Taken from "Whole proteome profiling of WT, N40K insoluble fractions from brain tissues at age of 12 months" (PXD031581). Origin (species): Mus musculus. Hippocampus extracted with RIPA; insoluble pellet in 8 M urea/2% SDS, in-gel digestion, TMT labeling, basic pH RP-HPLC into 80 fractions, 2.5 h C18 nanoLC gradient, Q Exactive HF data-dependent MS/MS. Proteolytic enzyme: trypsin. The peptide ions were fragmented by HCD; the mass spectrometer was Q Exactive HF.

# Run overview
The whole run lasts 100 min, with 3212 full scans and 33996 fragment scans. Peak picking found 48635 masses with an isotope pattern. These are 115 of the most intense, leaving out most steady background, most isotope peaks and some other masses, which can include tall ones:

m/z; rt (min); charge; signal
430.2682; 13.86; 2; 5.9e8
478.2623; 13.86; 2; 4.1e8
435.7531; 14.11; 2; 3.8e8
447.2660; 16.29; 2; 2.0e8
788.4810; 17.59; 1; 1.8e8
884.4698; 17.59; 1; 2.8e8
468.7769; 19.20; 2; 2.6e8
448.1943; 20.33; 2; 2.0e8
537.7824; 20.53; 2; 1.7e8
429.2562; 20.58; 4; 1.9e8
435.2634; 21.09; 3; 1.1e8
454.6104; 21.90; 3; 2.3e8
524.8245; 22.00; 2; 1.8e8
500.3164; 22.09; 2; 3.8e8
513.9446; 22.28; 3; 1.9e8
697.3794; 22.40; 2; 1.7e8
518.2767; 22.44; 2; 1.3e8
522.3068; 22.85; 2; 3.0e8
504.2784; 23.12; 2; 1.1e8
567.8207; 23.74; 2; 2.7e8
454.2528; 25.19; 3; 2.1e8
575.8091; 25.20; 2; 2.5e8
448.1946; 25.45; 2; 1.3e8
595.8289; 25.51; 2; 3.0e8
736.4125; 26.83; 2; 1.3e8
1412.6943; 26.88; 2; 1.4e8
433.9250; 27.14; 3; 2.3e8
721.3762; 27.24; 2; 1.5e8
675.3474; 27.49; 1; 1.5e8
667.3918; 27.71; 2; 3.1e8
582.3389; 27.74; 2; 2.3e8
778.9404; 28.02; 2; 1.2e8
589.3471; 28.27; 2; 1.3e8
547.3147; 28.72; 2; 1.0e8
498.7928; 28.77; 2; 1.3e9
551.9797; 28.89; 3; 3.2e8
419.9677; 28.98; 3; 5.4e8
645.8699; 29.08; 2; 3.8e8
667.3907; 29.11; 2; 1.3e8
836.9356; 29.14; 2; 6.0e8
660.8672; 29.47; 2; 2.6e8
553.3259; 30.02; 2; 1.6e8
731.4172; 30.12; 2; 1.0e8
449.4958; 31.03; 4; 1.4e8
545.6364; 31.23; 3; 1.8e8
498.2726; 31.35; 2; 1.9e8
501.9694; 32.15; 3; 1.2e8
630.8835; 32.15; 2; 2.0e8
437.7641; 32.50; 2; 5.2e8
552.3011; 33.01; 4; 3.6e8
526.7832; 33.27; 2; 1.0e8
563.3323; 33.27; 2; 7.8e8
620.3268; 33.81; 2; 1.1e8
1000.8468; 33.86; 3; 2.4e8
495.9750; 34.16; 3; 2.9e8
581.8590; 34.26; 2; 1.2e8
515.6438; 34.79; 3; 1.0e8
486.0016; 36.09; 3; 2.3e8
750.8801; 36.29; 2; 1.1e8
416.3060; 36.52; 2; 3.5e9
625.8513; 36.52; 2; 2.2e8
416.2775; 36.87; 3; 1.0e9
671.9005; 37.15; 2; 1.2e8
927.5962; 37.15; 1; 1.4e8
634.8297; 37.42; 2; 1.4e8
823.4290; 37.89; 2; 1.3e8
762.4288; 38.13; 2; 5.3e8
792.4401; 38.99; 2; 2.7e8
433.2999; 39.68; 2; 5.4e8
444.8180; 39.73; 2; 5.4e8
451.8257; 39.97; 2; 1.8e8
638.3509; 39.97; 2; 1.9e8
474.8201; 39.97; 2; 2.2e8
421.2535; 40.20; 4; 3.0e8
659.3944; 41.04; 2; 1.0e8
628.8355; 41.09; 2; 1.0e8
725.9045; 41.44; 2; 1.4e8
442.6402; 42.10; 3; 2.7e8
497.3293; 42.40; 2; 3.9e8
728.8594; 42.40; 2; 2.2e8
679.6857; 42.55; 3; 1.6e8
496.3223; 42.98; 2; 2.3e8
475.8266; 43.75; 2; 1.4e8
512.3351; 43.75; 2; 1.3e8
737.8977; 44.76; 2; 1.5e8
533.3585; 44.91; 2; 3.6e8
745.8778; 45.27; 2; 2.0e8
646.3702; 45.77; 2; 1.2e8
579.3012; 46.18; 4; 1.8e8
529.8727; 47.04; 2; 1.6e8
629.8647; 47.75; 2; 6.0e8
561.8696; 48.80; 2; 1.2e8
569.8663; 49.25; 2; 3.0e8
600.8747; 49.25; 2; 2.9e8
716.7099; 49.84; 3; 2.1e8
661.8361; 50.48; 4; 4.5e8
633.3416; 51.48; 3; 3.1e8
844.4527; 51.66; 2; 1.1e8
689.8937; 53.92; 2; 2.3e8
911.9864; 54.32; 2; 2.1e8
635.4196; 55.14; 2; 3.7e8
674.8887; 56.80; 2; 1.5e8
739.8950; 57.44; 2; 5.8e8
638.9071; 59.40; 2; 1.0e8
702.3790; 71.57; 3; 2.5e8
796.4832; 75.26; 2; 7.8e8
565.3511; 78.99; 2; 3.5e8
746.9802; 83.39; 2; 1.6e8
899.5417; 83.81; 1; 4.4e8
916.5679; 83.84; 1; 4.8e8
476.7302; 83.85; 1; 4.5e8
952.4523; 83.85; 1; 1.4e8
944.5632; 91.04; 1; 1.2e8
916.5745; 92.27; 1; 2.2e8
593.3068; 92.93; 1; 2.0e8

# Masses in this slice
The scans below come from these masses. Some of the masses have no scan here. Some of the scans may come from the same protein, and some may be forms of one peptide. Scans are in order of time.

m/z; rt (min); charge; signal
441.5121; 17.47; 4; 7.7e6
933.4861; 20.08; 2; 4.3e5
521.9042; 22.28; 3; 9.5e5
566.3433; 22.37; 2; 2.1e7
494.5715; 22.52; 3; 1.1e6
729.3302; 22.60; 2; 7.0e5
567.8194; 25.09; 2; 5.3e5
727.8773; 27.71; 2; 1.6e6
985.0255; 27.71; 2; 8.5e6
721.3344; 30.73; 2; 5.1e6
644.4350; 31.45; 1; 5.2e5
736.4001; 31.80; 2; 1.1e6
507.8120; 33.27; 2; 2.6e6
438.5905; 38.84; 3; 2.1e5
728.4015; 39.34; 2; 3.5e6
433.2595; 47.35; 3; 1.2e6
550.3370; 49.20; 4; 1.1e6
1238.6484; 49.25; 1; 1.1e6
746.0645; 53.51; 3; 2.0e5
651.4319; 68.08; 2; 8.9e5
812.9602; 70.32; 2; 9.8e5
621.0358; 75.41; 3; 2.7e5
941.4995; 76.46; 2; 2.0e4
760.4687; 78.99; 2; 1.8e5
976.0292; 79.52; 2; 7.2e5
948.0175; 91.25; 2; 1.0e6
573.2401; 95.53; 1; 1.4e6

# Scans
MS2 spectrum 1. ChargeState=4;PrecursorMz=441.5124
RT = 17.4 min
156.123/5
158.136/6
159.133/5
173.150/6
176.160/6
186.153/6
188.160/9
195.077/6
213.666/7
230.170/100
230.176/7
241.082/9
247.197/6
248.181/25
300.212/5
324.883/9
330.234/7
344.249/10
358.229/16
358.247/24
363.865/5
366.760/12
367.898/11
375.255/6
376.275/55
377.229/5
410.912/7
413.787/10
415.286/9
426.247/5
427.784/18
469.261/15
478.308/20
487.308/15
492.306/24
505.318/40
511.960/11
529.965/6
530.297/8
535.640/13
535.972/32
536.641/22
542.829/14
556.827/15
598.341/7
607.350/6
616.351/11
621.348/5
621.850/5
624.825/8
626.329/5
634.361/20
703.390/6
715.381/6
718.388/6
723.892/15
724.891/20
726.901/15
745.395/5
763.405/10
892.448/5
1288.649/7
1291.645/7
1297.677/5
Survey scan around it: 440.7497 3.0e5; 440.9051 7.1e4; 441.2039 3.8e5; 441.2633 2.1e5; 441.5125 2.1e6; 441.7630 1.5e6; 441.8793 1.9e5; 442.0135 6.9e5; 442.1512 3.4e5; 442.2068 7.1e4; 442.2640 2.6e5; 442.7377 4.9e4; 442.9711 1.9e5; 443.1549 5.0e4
Explained peaks: y1 +K[TMT6plex] at 376.28, y2 +E at 505.32, y3 +E at 634.36, y4 +E at 763.41, y5 +E at 892.45, b1 +[TMT6plex]-Q at 358.23, b2++ +K[TMT6plex] at 358.25, b5+++ +REE at 377.23, y2-H2O at 487.31, y3-H2O at 616.35, y4-H2O at 745.40, b3-NH3++ at 427.78, b4-NH3++ at 492.31, b5-NH3++ at 556.83, b6-NH3++ at 621.35, a1 at 330.23, whole tag at 230.17, b6-NH3++ isotope at 621.85
Likeliest peptide: [TMT6plex]-QK[TMT6plex]REEEEK[TMT6plex] (confidence 75%) or [TMT6plex]-K[TMT6plex]RQEEEEK[TMT6plex] (confidence 25%)
Protein: Arginine and glutamate-rich protein 1 (Arglu1, Q3UL36), if the peptide is right

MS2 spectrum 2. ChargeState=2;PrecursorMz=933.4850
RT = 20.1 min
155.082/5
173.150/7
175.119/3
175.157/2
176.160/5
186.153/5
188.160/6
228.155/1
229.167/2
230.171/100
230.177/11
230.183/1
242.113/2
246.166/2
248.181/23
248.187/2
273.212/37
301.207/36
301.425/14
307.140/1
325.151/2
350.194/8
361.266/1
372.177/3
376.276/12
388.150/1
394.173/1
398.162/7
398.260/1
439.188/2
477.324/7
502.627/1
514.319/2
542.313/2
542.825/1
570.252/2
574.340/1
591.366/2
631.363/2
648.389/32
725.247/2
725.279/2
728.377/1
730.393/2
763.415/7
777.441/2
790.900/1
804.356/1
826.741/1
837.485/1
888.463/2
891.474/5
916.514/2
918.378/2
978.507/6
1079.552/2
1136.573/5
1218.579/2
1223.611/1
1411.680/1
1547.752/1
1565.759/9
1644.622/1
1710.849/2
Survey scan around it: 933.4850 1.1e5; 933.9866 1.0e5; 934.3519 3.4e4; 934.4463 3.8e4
Explained peaks: y1 +K[TMT6plex] at 376.28, y2 +T at 477.32, y3 +N at 591.37, y4 +G at 648.39, y5 +D at 763.42, y6 +Q at 891.47, y7 +S at 978.51, y8 +T at 1079.55, y9 +G at 1136.57, y10 +S at 1223.61, y12 +ST at 1411.68, y14 +PG at 1565.76, b1 +[TMT6plex]-A at 301.21, b2 +P at 398.26, b4 +GS at 542.31, b6 +TS at 730.39, b8 +GT at 888.46, b11 +SQD at 1218.58, y3-NH3 at 574.34, y4-NH3 at 631.36, y14-H2O at 1547.75, a1 at 273.21, a4 at 514.32, int(PG) at 155.08, int(PGS) at 242.11, whole tag at 230.17
Likeliest peptide: [TMT6plex]-APGSTSGTSQDGNTK[TMT6plex] (confidence 99%)
Protein: Triple functional domain protein (Trio, Q0KL02)

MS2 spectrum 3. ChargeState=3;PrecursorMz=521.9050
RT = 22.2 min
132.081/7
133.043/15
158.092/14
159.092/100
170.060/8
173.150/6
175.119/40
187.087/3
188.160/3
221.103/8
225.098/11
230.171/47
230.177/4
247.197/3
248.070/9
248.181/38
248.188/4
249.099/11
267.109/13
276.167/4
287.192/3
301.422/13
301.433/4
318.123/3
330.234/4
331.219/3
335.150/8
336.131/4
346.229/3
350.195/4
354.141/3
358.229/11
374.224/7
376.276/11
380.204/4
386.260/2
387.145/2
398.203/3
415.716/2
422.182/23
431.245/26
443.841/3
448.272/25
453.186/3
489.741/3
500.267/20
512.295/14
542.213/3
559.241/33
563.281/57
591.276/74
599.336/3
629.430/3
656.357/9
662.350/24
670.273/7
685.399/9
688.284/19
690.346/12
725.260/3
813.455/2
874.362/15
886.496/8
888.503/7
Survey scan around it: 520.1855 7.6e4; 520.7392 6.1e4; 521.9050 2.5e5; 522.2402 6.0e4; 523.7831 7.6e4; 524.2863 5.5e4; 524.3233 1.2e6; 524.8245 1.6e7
Explained peaks: y1 +R at 175.12, y2 +C[Carbamidomethyl] at 335.15, y3 +S at 422.18, y4 +H at 559.24, y5 +E at 688.28, y6 +W at 874.36, b1 +[TMT6plex]-G at 287.19, b2 +S at 374.22, b3 +G at 431.25, b4 +C[Carbamidomethyl] at 591.28, b5 +V at 690.35, y1-NH3 at 158.09, y2-NH3 at 318.12, y4-NH3 at 542.21, y5-H2O at 670.27, y5-NH3++ at 336.13, a2 at 346.23, a4 at 563.28, a5 at 662.35, int(HS) at 225.10, int(SC[Carbamidomethyl]) at 248.07, int(EH-H2O) at 249.10, int(EH) at 267.11, int(EHS) at 354.14, int(WEH) at 453.19, imm. C(cam) at 133.04, imm. W at 159.09, whole tag at 230.17
Likeliest peptide: [TMT6plex]-GSGC[Carbamidomethyl]VWEHSC[Carbamidomethyl]R (confidence 99%)
Protein: RIKEN cDNA 4933427D14 gene (4933427D14Rik, A0A0N4SUT6)

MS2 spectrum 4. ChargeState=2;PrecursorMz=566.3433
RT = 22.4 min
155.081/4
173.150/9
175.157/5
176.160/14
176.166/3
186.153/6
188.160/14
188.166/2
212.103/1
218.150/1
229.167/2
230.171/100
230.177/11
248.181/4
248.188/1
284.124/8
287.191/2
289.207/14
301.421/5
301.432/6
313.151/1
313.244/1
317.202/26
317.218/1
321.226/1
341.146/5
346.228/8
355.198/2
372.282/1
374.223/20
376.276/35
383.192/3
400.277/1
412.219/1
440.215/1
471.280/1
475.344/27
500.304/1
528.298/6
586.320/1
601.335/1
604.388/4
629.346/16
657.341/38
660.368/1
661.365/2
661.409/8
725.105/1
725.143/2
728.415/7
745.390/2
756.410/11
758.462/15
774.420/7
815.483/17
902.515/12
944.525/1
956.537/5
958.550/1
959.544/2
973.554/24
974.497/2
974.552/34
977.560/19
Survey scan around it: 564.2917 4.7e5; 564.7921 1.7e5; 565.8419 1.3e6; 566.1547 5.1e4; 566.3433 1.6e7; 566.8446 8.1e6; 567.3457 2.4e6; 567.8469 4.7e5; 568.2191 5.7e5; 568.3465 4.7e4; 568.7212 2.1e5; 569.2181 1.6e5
Explained peaks: y1 +K[TMT6plex] at 376.28, y2 +V at 475.34, y3 +E at 604.39, y4 +G at 661.41, y5 +P at 758.46, y6 +G at 815.48, b1 +[TMT6plex]-S at 317.20, b2 +G at 374.22, b3 +P at 471.28, b4 +G at 528.30, b5 +E at 657.34, b6 +V at 756.41, a1 at 289.21, a2 at 346.23, a4 at 500.30, a5 at 629.35, a6 at 728.42, int(GPG) at 212.10, int(PGE) at 284.12, int(GPGE) at 341.15, int(PGEV) at 383.19, whole tag at 230.17
Likeliest peptide: [TMT6plex]-SGPGEVK[TMT6plex] (confidence 99%)
Protein: Isoform 4 of Synaptotagmin-7 (Syt7, Q9R0N7-4) (or a close relative)

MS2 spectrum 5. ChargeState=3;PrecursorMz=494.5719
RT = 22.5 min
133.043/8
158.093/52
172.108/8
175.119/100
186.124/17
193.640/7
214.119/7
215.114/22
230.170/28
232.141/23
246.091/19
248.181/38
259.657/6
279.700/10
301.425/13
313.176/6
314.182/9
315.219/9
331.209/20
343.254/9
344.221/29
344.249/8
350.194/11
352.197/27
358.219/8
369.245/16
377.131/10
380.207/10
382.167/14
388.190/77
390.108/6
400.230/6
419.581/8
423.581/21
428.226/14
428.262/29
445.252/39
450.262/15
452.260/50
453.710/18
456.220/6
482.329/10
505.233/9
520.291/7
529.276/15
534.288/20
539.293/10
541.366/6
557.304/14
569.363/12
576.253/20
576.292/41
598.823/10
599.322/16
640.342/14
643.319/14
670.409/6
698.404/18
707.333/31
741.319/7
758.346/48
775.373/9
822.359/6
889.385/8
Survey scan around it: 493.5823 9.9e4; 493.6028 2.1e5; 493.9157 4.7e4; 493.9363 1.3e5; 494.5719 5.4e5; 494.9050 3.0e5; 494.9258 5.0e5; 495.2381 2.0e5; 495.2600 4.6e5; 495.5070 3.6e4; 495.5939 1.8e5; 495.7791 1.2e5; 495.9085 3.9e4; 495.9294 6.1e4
Explained peaks: y1 +R at 175.12, y2 +G at 232.14, y3 +V at 331.21, y4 +N at 445.25, y5 +M at 576.29, y6 +M at 707.33, y7 +D at 822.36, b1++ +[TMT6plex]-R at 193.64, b4 +C[Carbamidomethyl]ND at 775.37, b4++ at 388.19, b5++ +M at 453.71, b7++ +MN at 576.25, y1-NH3 at 158.09, y2-NH3 at 215.11, y3-NH3 at 314.18, y4-NH3 at 428.23, b2-NH3 at 529.28, b3-NH3 at 643.32, b4-NH3 at 758.35, b5-NH3 at 889.39, int(NV-CO) at 186.12, int(NV) at 214.12, int(MN) at 246.09, int(MMN) at 377.13, int(C[Carbamidomethyl]ND) at 390.11, imm. C(cam) at 133.04, whole tag at 230.17
Likeliest peptide: [TMT6plex]-RC[Carbamidomethyl]NDMMNVGR (confidence 99%)
Protein: Triple functional domain protein (Trio, Q0KL02)

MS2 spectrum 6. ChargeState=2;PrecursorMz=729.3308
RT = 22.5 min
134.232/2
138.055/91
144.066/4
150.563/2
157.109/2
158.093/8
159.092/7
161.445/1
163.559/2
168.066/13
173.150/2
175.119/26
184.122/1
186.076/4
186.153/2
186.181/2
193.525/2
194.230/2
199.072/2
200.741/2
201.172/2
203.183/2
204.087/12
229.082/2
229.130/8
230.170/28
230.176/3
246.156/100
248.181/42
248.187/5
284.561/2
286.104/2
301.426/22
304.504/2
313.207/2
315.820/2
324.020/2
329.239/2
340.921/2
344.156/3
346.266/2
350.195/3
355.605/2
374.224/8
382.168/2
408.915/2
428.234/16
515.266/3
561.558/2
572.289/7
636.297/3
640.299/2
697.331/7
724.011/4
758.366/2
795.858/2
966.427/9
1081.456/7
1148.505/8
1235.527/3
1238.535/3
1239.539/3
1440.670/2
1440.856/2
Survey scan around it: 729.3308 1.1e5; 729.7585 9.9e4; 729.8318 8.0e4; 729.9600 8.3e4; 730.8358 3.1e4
Explained peaks: y1 +R at 175.12, y2 +A at 246.16, y9 at 966.43, y10 +D at 1081.46, y1-H2O at 157.11, y1-NH3 at 158.09, y2-NH3 at 229.13, y3-NH3 at 344.16, b2-CH4SO at 428.23, b3-CH4SO at 515.27, b4-CH4SO at 572.29, b5-CH4SO at 758.37, b9-CH4SO at 1148.51, p-CH4SO++ at 697.33, imm. W at 159.09, whole tag at 230.17
Likeliest peptide: [TMT6plex]-M[Oxidation]DSGWSSTDAR (confidence 99%)
Protein: Kinase suppressor of Ras 1 (Ksr1, Q61097)

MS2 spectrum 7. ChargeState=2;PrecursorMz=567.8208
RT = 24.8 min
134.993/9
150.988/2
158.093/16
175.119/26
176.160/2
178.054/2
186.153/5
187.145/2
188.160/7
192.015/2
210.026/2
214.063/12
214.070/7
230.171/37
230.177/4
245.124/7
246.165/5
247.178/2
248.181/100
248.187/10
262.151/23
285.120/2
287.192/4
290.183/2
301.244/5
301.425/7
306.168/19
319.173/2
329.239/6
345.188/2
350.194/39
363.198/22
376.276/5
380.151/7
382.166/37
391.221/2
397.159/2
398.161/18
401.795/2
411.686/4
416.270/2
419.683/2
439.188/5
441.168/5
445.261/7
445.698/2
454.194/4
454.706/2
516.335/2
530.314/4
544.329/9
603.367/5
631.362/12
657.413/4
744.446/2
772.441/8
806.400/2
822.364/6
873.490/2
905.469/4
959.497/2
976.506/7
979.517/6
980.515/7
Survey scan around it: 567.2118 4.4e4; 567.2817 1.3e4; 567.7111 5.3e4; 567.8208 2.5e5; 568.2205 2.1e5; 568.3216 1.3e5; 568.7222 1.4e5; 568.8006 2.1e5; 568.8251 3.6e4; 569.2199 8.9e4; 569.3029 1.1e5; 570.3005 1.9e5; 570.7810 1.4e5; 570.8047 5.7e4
Explained peaks: y1 +R at 175.12, y2 +S at 262.15, y3 +T at 363.20, b1 +[TMT6plex]-G at 287.19, b3 +TG at 445.26, b4 +V at 544.33, b5 +L at 657.41, b6 +D at 772.44, b7 +T at 873.49, y1-NH3 at 158.09, y2-NH3 at 245.12, y3-H2O at 345.19, a4 at 516.34, whole tag at 230.17
Likeliest peptide: [TMT6plex]-GTGVLDTSR (confidence 99%)
Protein: Triple functional domain protein (Trio, Q0KL02)
Probably mixed in: [TMT6plex]-VSNTLESR, 2+, precursor 567.82. Ions: b2 at 416.27, b3 at 530.31, b4 at 631.36, b5 at 744.45, y7 at 806.40

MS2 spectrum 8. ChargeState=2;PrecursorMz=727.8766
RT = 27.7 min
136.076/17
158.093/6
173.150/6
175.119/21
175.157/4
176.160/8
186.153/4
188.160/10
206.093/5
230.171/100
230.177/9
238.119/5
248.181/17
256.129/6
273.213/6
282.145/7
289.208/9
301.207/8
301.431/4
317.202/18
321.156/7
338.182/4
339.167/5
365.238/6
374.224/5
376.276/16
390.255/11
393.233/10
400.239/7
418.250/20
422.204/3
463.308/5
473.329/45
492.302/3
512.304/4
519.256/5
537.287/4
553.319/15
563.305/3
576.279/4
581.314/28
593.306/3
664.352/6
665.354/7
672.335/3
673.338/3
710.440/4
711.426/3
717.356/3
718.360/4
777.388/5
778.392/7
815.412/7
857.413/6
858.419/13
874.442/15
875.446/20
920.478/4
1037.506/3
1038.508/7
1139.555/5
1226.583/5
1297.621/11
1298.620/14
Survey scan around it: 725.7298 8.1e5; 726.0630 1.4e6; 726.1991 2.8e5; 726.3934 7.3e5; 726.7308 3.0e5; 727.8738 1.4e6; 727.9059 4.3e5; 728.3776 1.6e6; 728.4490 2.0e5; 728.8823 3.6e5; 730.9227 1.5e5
Explained peaks: y1 +R at 175.12, y2 +Y at 338.18, y5 +GPT at 593.31, y7 +PS at 777.39, y8 +P at 874.44, y9 +Y at 1037.51, y9++ at 519.26, b1 +[TMT6plex]-S at 317.20, b2 +T at 418.25, b3 +Y at 581.31, y1-NH3 at 158.09, y2-NH3 at 321.16, y3-NH3 at 422.20, y5-NH3 at 576.28, y8-NH3 at 857.41, b2-H2O at 400.24, b3-H2O at 563.31, a1 at 289.21, a2 at 390.26, a3 at 553.32, int(GPT-H2O) at 238.12, int(GPT) at 256.13, int(PPS) at 282.15, int(PPSG) at 339.17, imm. Y at 136.08, whole tag at 230.17
Likeliest peptide: [TMT6plex]-STYPPSGPTYR (confidence 99%)
Protein: Acid ceramidase (Asah1, Q9WV54)

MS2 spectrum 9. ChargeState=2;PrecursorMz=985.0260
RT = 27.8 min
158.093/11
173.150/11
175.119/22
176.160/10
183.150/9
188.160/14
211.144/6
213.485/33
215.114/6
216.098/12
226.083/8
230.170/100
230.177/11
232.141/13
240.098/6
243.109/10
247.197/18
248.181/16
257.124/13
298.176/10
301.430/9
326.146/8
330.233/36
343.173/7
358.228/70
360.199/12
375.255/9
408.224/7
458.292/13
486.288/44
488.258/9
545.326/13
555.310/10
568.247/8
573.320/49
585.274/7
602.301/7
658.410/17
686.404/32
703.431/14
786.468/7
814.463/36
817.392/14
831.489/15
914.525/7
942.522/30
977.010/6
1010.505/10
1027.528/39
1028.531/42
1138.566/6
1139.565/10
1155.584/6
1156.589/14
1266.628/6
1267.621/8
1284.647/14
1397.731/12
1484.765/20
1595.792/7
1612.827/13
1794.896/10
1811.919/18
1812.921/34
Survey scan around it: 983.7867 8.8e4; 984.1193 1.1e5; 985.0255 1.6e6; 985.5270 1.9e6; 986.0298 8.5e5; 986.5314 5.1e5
Explained peaks: y1 +R at 175.12, y2 +G at 232.14, y3 +Q at 360.20, y4 +Q at 488.26, y5 +N at 602.30, y7 +SQ at 817.39, y9 +PL at 1027.53, y10 +Q at 1155.58, b1 +[TMT6plex]-Q at 358.23, b2 +Q at 486.29, b3 +S at 573.32, b4 +L at 686.40, b5 +Q at 814.46, b6 +Q at 942.52, y1-NH3 at 158.09, y2-NH3 at 215.11, y3-NH3 at 343.17, y5-NH3 at 585.27, y9-NH3 at 1010.51, y10-NH3 at 1138.57, y11-NH3 at 1266.63, b3-H2O at 555.31, a1 at 330.23, a2 at 458.29, a3 at 545.33, a4 at 658.41, a5 at 786.47, a6 at 914.53, int(PL-CO) at 183.15, int(PL) at 211.14, int(QS) at 216.10, int(QN) at 243.11, int(QQ) at 257.12, int(PLS) at 298.18, whole tag at 230.17, y9 isotope at 1028.53, y11-NH3 isotope at 1267.62
Likeliest peptide: [TMT6plex]-QQSLQQPLSQNQQGR (confidence 99%)
Protein: Isoform 4 of Synaptotagmin-7 (Syt7, Q9R0N7-4) (or a close relative)

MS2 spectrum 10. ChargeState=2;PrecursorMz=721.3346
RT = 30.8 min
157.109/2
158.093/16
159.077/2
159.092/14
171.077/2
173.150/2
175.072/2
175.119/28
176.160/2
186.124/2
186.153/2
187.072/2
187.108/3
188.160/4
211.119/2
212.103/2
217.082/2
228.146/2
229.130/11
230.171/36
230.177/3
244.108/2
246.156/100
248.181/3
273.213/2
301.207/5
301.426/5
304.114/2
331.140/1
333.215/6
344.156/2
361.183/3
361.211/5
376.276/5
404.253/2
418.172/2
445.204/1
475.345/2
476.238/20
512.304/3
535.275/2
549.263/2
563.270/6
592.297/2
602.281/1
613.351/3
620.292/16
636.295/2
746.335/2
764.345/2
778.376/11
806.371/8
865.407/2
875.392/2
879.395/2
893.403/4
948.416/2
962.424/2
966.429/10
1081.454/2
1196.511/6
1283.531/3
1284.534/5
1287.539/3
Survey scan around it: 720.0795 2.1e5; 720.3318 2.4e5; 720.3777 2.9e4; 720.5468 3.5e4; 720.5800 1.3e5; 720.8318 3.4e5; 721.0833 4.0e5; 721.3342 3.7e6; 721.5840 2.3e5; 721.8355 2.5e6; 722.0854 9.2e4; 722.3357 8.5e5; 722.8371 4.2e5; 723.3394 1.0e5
Relative to scan 6, this peptide measures about 15.99 Da lighter. The peaks in common include scan 6's y1, y2, y9 and y10.
Explained peaks: y1 +R at 175.12, y2 +A at 246.16, y3 +D at 361.18, y5 +ST at 549.26, y6 +S at 636.30, y8 +GW at 879.40, y9 +S at 966.43, y10 +D at 1081.45, b1 +[TMT6plex]-M at 361.21, b2 +D at 476.24, b3 +S at 563.27, b4 +G at 620.29, b5 +W at 806.37, b6 +S at 893.40, b9 +STD at 1196.51, y1-H2O at 157.11, y1-NH3 at 158.09, y2-H2O at 228.15, y2-NH3 at 229.13, y3-NH3 at 344.16, y4-NH3 at 445.20, y9-H2O at 948.42, b4-H2O at 602.28, b6-H2O at 875.39, b7-H2O at 962.42, a1 at 333.22, a3 at 535.28, a4 at 592.30, a5 at 778.38, a6 at 865.41, int(DA-CO) at 159.08, int(SS) at 175.07, int(DA) at 187.07, int(TD) at 217.08, int(GW) at 244.11, int(STD) at 304.11, int(SGW) at 331.14, int(SGWS) at 418.17, imm. W at 159.09, whole tag at 230.17
Likeliest peptide: [TMT6plex]-MDSGWSSTDAR (confidence 99%)
Protein: Kinase suppressor of Ras 1 (Ksr1, Q61097)

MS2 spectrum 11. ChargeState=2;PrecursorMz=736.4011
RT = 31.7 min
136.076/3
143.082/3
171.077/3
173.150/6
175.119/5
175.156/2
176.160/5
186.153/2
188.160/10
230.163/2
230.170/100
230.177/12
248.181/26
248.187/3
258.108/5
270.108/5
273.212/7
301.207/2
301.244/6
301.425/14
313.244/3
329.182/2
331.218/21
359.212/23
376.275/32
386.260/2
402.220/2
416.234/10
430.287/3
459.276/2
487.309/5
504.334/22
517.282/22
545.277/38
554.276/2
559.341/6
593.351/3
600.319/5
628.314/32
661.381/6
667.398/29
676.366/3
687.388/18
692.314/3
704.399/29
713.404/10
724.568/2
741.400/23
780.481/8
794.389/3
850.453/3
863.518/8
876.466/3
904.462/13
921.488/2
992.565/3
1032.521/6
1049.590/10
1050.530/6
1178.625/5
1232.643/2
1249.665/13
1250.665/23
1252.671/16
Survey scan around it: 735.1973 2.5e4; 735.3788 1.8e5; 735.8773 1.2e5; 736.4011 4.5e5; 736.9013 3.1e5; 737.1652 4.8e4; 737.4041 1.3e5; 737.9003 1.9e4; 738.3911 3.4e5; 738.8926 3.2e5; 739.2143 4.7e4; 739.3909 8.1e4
Explained peaks: y1 +K[TMT6plex] at 376.28, y2 +Q at 504.33, y3 +Y at 667.40, y4 +I at 780.48, b1 +[TMT6plex]-E at 359.21, b2 +G at 416.23, b3 +E at 545.28, b4 +M[Oxidation] at 692.31, y2-NH3 at 487.31, y5-CH4SO at 863.52, y6-CH4SO at 992.57, y7-CH4SO at 1049.59, b4-CH4SO at 628.31, b5-CH4SO at 741.40, b6-CH4SO at 904.46, b7-CH4SO at 1032.52, a1 at 331.22, a3 at 517.28, p-CH4SO++ at 704.40, imm. Y at 136.08, whole tag at 230.17
Likeliest peptide: [TMT6plex]-EGEM[Oxidation]IYQK[TMT6plex] (confidence 99%)
Protein: Docking protein 6 (Dok6, Q2MHE5)

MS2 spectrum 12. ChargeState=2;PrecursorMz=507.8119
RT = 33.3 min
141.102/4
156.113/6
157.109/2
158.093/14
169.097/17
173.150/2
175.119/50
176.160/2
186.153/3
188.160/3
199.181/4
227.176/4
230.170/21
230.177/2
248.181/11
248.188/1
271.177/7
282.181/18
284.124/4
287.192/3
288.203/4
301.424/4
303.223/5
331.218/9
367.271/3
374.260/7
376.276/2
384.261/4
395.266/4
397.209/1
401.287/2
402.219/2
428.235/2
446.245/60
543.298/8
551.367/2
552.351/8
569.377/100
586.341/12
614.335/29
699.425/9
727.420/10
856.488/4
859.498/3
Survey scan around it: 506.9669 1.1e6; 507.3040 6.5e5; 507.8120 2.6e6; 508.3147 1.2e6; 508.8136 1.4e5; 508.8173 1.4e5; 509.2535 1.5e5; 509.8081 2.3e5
Explained peaks: y1 +R at 175.12, y2 +L at 288.20, y3 +L at 401.29, y5 +PA at 569.38, b1 +[TMT6plex]-T at 331.22, b2 +D at 446.25, b3 +P at 543.30, b4 +A at 614.34, b5 +L at 727.42, y1-H2O at 157.11, y1-NH3 at 158.09, y2-NH3 at 271.18, y3-NH3 at 384.26, y5-NH3 at 552.35, b2-H2O at 428.24, a1 at 303.22, a4 at 586.34, a5 at 699.43, int(PA-CO) at 141.10, int(PA) at 169.10, int(LL-CO) at 199.18, int(LL) at 227.18, int(PAL) at 282.18, int(DPA) at 284.12, int(PALL) at 395.27, int(DPAL) at 397.21, whole tag at 230.17
Likeliest peptide: [TMT6plex]-TDPALLR (confidence 99%)
Protein: NAD(+) hydrolase SARM1 (Sarm1, Q6PDS3)

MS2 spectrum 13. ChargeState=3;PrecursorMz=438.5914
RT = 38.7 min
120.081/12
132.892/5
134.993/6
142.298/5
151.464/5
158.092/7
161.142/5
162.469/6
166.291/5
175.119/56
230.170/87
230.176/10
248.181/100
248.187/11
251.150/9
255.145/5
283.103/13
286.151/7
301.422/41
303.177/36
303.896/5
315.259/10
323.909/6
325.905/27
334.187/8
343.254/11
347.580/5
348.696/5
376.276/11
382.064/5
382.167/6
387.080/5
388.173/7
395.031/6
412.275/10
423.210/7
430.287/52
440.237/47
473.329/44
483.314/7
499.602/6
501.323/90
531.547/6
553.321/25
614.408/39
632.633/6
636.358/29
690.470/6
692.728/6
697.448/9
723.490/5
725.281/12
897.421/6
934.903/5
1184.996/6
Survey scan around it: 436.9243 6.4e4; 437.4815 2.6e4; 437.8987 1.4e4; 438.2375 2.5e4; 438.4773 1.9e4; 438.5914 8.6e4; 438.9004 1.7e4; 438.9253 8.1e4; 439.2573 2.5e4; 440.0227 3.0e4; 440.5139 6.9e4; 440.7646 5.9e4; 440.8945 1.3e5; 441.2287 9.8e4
Explained peaks: y1 +R at 175.12, y2 +Q at 303.18, y3 +H at 440.24, y4 +L at 553.32, b1 +[TMT6plex]-I at 343.25, b2 +S at 430.29, b3 +A at 501.32, b4 +L at 614.41, y1-NH3 at 158.09, y2-NH3 at 286.15, y3-NH3 at 423.21, y5-CH4SO at 636.36, b2-H2O at 412.28, b3-H2O at 483.31, b5-CH4SO at 697.45, a1 at 315.26, a3 at 473.33, int(LH) at 251.15, whole tag at 230.17
Likeliest peptide: [TMT6plex]-ISALM[Oxidation]LHQR (confidence 99%)
Protein: Zinc finger protein 667 (Znf667, Q2TL60)

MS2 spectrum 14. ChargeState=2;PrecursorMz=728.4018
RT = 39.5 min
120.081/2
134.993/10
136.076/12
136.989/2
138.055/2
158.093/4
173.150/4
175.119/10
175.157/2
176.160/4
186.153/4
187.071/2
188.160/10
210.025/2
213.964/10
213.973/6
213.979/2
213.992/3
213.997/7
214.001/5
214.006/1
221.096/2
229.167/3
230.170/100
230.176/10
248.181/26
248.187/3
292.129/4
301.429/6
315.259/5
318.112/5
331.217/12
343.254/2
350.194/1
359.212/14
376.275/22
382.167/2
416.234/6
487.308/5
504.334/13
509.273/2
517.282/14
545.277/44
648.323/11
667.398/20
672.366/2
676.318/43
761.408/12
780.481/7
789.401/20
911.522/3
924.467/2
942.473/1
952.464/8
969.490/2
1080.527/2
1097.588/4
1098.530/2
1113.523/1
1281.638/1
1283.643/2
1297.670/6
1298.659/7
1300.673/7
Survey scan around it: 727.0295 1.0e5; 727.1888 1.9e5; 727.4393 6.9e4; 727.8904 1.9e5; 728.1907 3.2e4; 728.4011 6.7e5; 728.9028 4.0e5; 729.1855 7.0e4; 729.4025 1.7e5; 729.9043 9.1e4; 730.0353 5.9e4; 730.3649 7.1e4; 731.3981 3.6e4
Relative to scan 11, this peptide measures about 16.00 Da lighter. The peaks in common include scan 11's b1, b2, b3, y1, y2, y3 and y4. Moved by the same mass: scan 11's b4 to 676.32.
Explained peaks: y1 +K[TMT6plex] at 376.28, y2 +Q at 504.33, y3 +Y at 667.40, y4 +I at 780.48, y5 +M at 911.52, y7 +GE at 1097.59, b1 +[TMT6plex]-E at 359.21, b2 +G at 416.23, b3 +E at 545.28, b4 +M at 676.32, b5 +I at 789.40, b6 +Y at 952.46, b7 +Q at 1080.53, y2-NH3 at 487.31, a1 at 331.22, a3 at 517.28, a4 at 648.32, a5 at 761.41, a6 at 924.47, int(GE) at 187.07, int(YQ) at 292.13, int(GEM) at 318.11, imm. Y at 136.08, whole tag at 230.17
Likeliest peptide: [TMT6plex]-EGEMIYQK[TMT6plex] (confidence 99%)
Protein: Docking protein 6 (Dok6, Q2MHE5)

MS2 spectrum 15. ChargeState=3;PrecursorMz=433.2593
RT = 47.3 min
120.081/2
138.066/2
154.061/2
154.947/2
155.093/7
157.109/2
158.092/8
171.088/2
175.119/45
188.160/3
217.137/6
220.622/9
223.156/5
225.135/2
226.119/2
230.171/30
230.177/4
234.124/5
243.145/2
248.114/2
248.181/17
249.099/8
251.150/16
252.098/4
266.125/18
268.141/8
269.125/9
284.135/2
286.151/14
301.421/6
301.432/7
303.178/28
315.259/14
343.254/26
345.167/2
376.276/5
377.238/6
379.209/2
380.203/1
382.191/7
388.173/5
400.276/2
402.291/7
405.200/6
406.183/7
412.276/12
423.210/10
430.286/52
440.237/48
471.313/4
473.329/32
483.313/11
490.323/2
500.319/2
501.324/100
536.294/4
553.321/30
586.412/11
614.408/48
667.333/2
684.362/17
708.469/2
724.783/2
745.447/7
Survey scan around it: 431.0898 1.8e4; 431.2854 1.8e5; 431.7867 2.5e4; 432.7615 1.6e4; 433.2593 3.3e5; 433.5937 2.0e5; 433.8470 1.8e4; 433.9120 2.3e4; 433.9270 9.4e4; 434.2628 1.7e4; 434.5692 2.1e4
Compared with scan 13, this peptide measures about 16.00 Da lighter. Recurring here: that scan's b1, b2, b3, b4, y1, y2, y3 and y4.
Explained peaks: y1 +R at 175.12, y2 +Q at 303.18, y3 +H at 440.24, y3++ at 220.62, y4 +L at 553.32, y5 +M at 684.36, b1 +[TMT6plex]-I at 343.25, b2 +S at 430.29, b3 +A at 501.32, b4 +L at 614.41, b5 +M at 745.45, y1-H2O at 157.11, y1-NH3 at 158.09, y2-NH3 at 286.15, y3-NH3 at 423.21, y4-NH3 at 536.29, y5-NH3 at 667.33, b2-H2O at 412.28, b3-H2O at 483.31, a1 at 315.26, a2 at 402.29, a3 at 473.33, a4 at 586.41, int(LH-CO) at 223.16, int(LH) at 251.15, int(HQ) at 266.13, int(LHQ) at 379.21, int(MLH) at 382.19, whole tag at 230.17
Likeliest peptide: [TMT6plex]-ISALMLHQR (confidence 99%)
Protein: Zinc finger protein 667 (Znf667, Q2TL60)

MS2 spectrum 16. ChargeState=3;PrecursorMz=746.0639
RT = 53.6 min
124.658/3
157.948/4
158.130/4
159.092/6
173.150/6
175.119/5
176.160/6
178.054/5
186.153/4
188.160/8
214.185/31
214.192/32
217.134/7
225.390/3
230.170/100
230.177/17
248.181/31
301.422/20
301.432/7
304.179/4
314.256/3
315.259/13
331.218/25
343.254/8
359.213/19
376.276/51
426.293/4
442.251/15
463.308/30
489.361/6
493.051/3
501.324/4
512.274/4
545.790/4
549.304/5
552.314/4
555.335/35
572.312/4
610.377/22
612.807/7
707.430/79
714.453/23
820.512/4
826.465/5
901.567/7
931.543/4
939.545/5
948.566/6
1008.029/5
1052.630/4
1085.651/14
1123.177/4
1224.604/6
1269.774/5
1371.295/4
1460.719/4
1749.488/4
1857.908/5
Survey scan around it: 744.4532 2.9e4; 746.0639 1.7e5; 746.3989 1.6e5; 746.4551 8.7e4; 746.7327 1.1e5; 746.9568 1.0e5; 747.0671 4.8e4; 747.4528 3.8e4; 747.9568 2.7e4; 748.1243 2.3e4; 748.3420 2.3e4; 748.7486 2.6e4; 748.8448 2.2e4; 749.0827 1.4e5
Explained peaks: y1 +K[TMT6plex] at 376.28, y2 +S at 463.31, y3 +F at 610.38, y4 +P at 707.43, y5 +L at 820.51, y6 +Q at 948.57, b1 +[TMT6plex]-E at 359.21, y6-NH3 at 931.54, b2-CH4SO at 442.25, b3-CH4SO at 555.34, b9-CH4SO at 1224.60, a1 at 331.22, whole tag at 230.17
Likeliest peptide: [TMT6plex]-EM[Oxidation]IPGRDEDQLPFSK[TMT6plex] (confidence 98%)
Protein: Kinase suppressor of Ras 1 (Ksr1, Q61097)

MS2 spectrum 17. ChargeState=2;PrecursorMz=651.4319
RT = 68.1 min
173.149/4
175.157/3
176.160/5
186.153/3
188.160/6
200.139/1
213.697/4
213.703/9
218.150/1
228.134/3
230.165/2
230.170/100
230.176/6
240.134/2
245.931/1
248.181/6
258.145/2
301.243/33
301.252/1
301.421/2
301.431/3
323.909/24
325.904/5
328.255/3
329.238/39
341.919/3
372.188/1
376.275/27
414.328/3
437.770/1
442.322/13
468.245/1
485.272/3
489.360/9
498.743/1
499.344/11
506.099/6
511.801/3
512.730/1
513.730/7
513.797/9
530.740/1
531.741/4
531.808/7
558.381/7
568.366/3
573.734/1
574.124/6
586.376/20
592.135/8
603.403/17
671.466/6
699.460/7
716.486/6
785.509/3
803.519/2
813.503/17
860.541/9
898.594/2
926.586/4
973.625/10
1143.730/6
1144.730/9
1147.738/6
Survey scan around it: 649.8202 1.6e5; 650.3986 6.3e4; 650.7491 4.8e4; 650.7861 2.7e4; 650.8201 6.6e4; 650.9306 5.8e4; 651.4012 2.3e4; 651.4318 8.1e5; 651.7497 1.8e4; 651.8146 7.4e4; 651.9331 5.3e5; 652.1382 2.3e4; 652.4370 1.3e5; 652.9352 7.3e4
Explained peaks: y1 +K[TMT6plex] at 376.28, y2 +I at 489.36, y3 +N at 603.40, y4 +I at 716.49, y5 +S at 803.52, y6 +G at 860.54, y7 +L at 973.63, b1 +[TMT6plex]-V at 329.24, b2 +L at 442.32, b3 +G at 499.34, b4 +S at 586.38, b5 +I at 699.46, b6 +N at 813.50, b7 +I at 926.59, y5-H2O at 785.51, b4-H2O at 568.37, a1 at 301.24, a2 at 414.33, a4 at 558.38, a5 at 671.47, a7 at 898.59, int(IN-CO) at 200.14, int(IN) at 228.13, int(LGS-H2O) at 240.13, int(LGS) at 258.15, int(GSIN) at 372.19, whole tag at 230.17
Likeliest peptide: [TMT6plex]-VLGSINIK[TMT6plex] (confidence 99%)
Protein: Malonyl-CoA-acyl carrier protein transacylase, mitochondrial (Mcat, Q8R3F5)

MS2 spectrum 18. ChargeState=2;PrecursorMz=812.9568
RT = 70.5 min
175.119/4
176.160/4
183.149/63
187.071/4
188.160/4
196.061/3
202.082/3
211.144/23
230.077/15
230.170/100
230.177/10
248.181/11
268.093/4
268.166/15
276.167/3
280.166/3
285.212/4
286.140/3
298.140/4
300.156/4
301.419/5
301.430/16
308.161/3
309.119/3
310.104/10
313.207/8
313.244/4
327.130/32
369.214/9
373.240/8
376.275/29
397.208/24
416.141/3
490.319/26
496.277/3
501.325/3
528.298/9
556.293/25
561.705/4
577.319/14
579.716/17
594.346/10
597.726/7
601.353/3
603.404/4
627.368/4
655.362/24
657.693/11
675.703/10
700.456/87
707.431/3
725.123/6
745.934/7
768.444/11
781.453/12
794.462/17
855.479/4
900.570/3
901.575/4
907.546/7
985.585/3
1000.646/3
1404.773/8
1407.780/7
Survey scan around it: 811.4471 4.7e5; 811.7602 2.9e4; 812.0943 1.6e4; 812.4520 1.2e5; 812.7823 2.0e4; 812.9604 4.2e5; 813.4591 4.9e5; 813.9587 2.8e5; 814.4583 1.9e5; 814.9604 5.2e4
Explained peaks: y1 +K[TMT6plex] at 376.28, y2 +N at 490.32, y3 +L at 603.40, y4 +P at 700.46, y6 +SI at 900.57, b2 +ND at 230.08, b3 +P at 327.13, b3-H2O at 309.12, b3-NH3 at 310.10, a2 at 202.08, int(PIG) at 268.17, int(GEV) at 286.14, int(IGE) at 300.16, int(PIGE) at 397.21, int(PIGEV) at 496.28, whole tag at 230.17
Likeliest peptide: NDPIGEVSIPLNK[TMT6plex] (confidence 99%)
Protein: Isoform 4 of Synaptotagmin-7 (Syt7, Q9R0N7-4) (or a close relative)

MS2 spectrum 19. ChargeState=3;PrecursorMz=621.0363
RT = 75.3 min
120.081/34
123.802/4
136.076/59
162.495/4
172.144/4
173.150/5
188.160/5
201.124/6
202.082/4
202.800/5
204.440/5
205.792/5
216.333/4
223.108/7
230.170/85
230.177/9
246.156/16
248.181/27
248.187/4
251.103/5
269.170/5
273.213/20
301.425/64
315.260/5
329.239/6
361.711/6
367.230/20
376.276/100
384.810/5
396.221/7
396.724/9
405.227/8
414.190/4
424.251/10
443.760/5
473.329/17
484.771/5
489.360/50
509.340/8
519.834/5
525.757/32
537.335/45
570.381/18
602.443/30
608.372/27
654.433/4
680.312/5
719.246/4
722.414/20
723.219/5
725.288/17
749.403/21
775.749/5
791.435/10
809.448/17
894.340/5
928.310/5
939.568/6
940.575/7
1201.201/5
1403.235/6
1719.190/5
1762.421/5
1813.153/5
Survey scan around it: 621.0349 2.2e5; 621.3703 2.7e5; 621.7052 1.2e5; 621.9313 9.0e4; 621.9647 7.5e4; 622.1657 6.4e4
Explained peaks: y1 +K[TMT6plex] at 376.28, y2 +I at 489.36, y3 +L at 602.44, y6 +SSY at 939.57, b1 +[TMT6plex]-H at 367.23, b2 +G at 424.25, b3 +L at 537.34, b3++ at 269.17, b4 +A at 608.37, b5 +N at 722.41, b5++ at 361.71, b6 +S at 809.45, b6++ at 405.23, b6-H2O at 791.44, b6-H2O++ at 396.22, a3 at 509.34, int(SI) at 201.12, int(NS) at 202.08, int(SY-CO) at 223.11, int(SY) at 251.10, imm. Y at 136.08, whole tag at 230.17, y6 isotope at 940.58
Likeliest peptide: [TMT6plex]-HGLANSISSYLIK[TMT6plex] (confidence 99%)
Protein: Triple functional domain protein (Trio, Q0KL02) (or a close relative)

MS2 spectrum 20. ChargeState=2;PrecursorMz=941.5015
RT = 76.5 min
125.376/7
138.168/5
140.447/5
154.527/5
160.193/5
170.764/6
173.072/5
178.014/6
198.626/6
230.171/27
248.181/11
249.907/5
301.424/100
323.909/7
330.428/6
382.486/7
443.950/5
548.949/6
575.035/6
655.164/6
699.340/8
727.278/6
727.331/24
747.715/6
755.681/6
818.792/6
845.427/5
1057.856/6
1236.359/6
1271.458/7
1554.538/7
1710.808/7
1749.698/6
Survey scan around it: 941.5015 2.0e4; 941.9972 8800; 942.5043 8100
Explained peaks: nothing assigned
Likeliest peptide: no confident match

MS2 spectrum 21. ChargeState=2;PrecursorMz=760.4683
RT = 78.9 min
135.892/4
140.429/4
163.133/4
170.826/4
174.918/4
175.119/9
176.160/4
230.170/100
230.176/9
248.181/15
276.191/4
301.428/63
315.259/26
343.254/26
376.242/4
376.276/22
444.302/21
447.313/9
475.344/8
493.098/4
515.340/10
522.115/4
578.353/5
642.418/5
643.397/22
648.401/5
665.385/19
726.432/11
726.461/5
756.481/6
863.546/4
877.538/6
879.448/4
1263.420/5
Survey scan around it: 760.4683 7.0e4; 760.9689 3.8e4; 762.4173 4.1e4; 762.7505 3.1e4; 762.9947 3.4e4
Explained peaks: y1 +K[TMT6plex] at 376.28, y2 +A at 447.31, y3 +M at 578.35, y4 +S at 665.39, y6 +LV at 877.54, b1 +[TMT6plex]-I at 343.25, b2 +T at 444.30, b3 +A at 515.34, b4 +Q at 643.40, b5 +L at 756.48, a1 at 315.26, whole tag at 230.17
Likeliest peptide: [TMT6plex]-ITAQLVSMAK[TMT6plex] (confidence 99%)
Protein: Protein DOP1B (Dop1b, Q3UHQ6)

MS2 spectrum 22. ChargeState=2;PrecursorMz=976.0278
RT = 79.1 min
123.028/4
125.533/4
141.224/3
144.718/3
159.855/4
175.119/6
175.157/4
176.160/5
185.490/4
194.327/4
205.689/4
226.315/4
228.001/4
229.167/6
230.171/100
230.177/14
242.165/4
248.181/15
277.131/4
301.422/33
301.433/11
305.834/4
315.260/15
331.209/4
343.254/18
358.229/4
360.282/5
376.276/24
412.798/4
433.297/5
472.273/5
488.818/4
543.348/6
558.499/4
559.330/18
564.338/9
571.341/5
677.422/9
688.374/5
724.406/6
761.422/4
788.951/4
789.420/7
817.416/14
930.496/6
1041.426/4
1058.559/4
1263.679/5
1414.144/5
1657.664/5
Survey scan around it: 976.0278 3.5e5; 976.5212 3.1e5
Explained peaks: y1 +K[TMT6plex] at 376.28, y3 +GM at 564.34, y4 +L at 677.42, y9 at 1263.68, b1 +[TMT6plex]-L at 343.25, b3 +TD at 559.33, b4 +E at 688.37, b5 +E at 817.42, b6 +L at 930.50, b7 +Q at 1058.56, a1 at 315.26, a5 at 789.42, whole tag at 230.17
Likeliest peptide: [TMT6plex]-LTDEELQTDLGMK[TMT6plex] (confidence 98%)
Protein: NAD(+) hydrolase SARM1 (Sarm1, Q6PDS3)

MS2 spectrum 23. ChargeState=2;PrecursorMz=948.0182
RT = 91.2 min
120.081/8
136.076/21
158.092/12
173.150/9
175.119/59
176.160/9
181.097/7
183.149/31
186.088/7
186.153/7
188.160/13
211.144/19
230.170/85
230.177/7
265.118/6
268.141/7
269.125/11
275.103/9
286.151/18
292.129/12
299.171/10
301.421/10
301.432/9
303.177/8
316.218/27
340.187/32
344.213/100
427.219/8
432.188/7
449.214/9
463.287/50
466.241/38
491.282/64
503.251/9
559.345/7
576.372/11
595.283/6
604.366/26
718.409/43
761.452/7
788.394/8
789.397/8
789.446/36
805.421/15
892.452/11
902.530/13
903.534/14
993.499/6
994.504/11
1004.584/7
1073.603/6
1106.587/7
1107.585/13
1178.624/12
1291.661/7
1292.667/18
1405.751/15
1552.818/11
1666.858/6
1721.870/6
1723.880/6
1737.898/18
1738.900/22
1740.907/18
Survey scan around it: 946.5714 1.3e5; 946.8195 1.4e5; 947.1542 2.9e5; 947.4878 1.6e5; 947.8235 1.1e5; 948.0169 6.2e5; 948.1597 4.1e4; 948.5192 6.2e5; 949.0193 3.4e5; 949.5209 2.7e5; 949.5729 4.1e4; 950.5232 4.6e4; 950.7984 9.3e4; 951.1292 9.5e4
Explained peaks: y1 +R at 175.12, y2 +Q at 303.18, y3 +Y at 466.24, y4 +E at 595.28, y6 +PI at 805.42, y7 +S at 892.45, y8 +T at 993.50, y9 +L at 1106.59, y11 +NA at 1291.66, b1 +[TMT6plex]-N at 344.21, b2 +F at 491.28, b3 +L at 604.37, b4 +N at 718.41, b5 +A at 789.45, b6 +L at 902.53, y1-NH3 at 158.09, y2-NH3 at 286.15, y3-NH3 at 449.21, y6-NH3 at 788.39, a1 at 316.22, a2 at 463.29, a3 at 576.37, a5 at 761.45, int(PI-CO) at 183.15, int(NA) at 186.09, int(PI) at 211.14, int(YQ) at 292.13, int(LNA) at 299.17, int(PIE) at 340.19, int(SPIE) at 427.22, int(PIEY) at 503.25, imm. F at 120.08, imm. Y at 136.08, whole tag at 230.17, b6 isotope at 903.53
Likeliest peptide: [TMT6plex]-NFLNALTSPIEYQR (confidence 99%)
Protein: Triple functional domain protein (Trio, Q0KL02)

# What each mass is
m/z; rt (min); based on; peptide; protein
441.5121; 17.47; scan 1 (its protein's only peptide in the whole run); [TMT6plex]-QK[TMT6plex]REEEEK[TMT6plex] (uncertain); Arglu1, if the peptide is right (rests on one peptide)
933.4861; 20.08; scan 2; [TMT6plex]-APGSTSGTSQDGNTK[TMT6plex]; Trio
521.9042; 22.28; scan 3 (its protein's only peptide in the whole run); [TMT6plex]-GSGC[Carbamidomethyl]VWEHSC[Carbamidomethyl]R; RIKEN cDNA 4933427D14 gene (A0A0N4SUT6) (rests on one peptide)
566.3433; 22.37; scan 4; [TMT6plex]-SGPGEVK[TMT6plex]; Syt7 (or a close relative)
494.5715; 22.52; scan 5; [TMT6plex]-RC[Carbamidomethyl]NDMMNVGR; Trio
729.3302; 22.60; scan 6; [TMT6plex]-M[Oxidation]DSGWSSTDAR; Ksr1
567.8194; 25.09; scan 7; [TMT6plex]-GTGVLDTSR; Trio
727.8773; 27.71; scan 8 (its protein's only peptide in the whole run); [TMT6plex]-STYPPSGPTYR; Asah1 (rests on one peptide)
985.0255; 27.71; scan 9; [TMT6plex]-QQSLQQPLSQNQQGR; Syt7 (or a close relative)
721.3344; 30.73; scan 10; [TMT6plex]-MDSGWSSTDAR; Ksr1
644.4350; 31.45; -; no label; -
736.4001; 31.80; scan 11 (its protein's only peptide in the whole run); [TMT6plex]-EGEM[Oxidation]IYQK[TMT6plex]; Dok6 (rests on one peptide)
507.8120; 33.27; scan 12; [TMT6plex]-TDPALLR; Sarm1
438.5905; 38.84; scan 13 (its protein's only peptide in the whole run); [TMT6plex]-ISALM[Oxidation]LHQR; Znf667 (rests on one peptide)
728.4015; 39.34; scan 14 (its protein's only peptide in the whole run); [TMT6plex]-EGEMIYQK[TMT6plex]; Dok6 (rests on one peptide)
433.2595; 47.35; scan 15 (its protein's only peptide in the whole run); [TMT6plex]-ISALMLHQR; Znf667 (rests on one peptide)
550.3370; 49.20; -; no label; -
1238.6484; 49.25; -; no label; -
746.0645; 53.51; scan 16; [TMT6plex]-EM[Oxidation]IPGRDEDQLPFSK[TMT6plex]; Ksr1
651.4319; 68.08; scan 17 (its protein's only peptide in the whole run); [TMT6plex]-VLGSINIK[TMT6plex]; Mcat (rests on one peptide)
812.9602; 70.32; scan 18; NDPIGEVSIPLNK[TMT6plex]; Syt7 (or a close relative)
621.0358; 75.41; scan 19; [TMT6plex]-HGLANSISSYLIK[TMT6plex]; Trio (or a close relative)
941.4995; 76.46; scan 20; no label; -
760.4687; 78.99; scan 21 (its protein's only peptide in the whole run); [TMT6plex]-ITAQLVSMAK[TMT6plex]; Dop1b (rests on one peptide)
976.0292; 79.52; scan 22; [TMT6plex]-LTDEELQTDLGMK[TMT6plex]; Sarm1
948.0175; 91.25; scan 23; [TMT6plex]-NFLNALTSPIEYQR; Trio
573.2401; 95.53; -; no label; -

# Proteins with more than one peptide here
- Scans 2, 5, 7, 19 and 23: 5 peptides of Triple functional domain protein (Trio, Q0KL02). These scans cover residues 1412-1424, 2141-2150, 2275-2288, 2424-2438 and 3062-3070 of its 3102 residues. 1 of the peptides could also come from a close relative.
- Scans 4, 9 and 18: 3 peptides of Isoform 4 of Synaptotagmin-7 (Syt7, Q9R0N7-4). These scans cover residues 105-119, 396-408 and 540-546 of its 567 residues. Each could also come from a close relative.
- Scans 6, 10 and 16: 2 peptides of Kinase suppressor of Ras 1 (Ksr1, Q61097). These scans cover residues 177-187 and 736-750 of its 873 residues.
- Scans 12 and 22: 2 peptides of NAD(+) hydrolase SARM1 (Sarm1, Q6PDS3). These scans cover residues 218-224 and 446-458 of its 724 residues.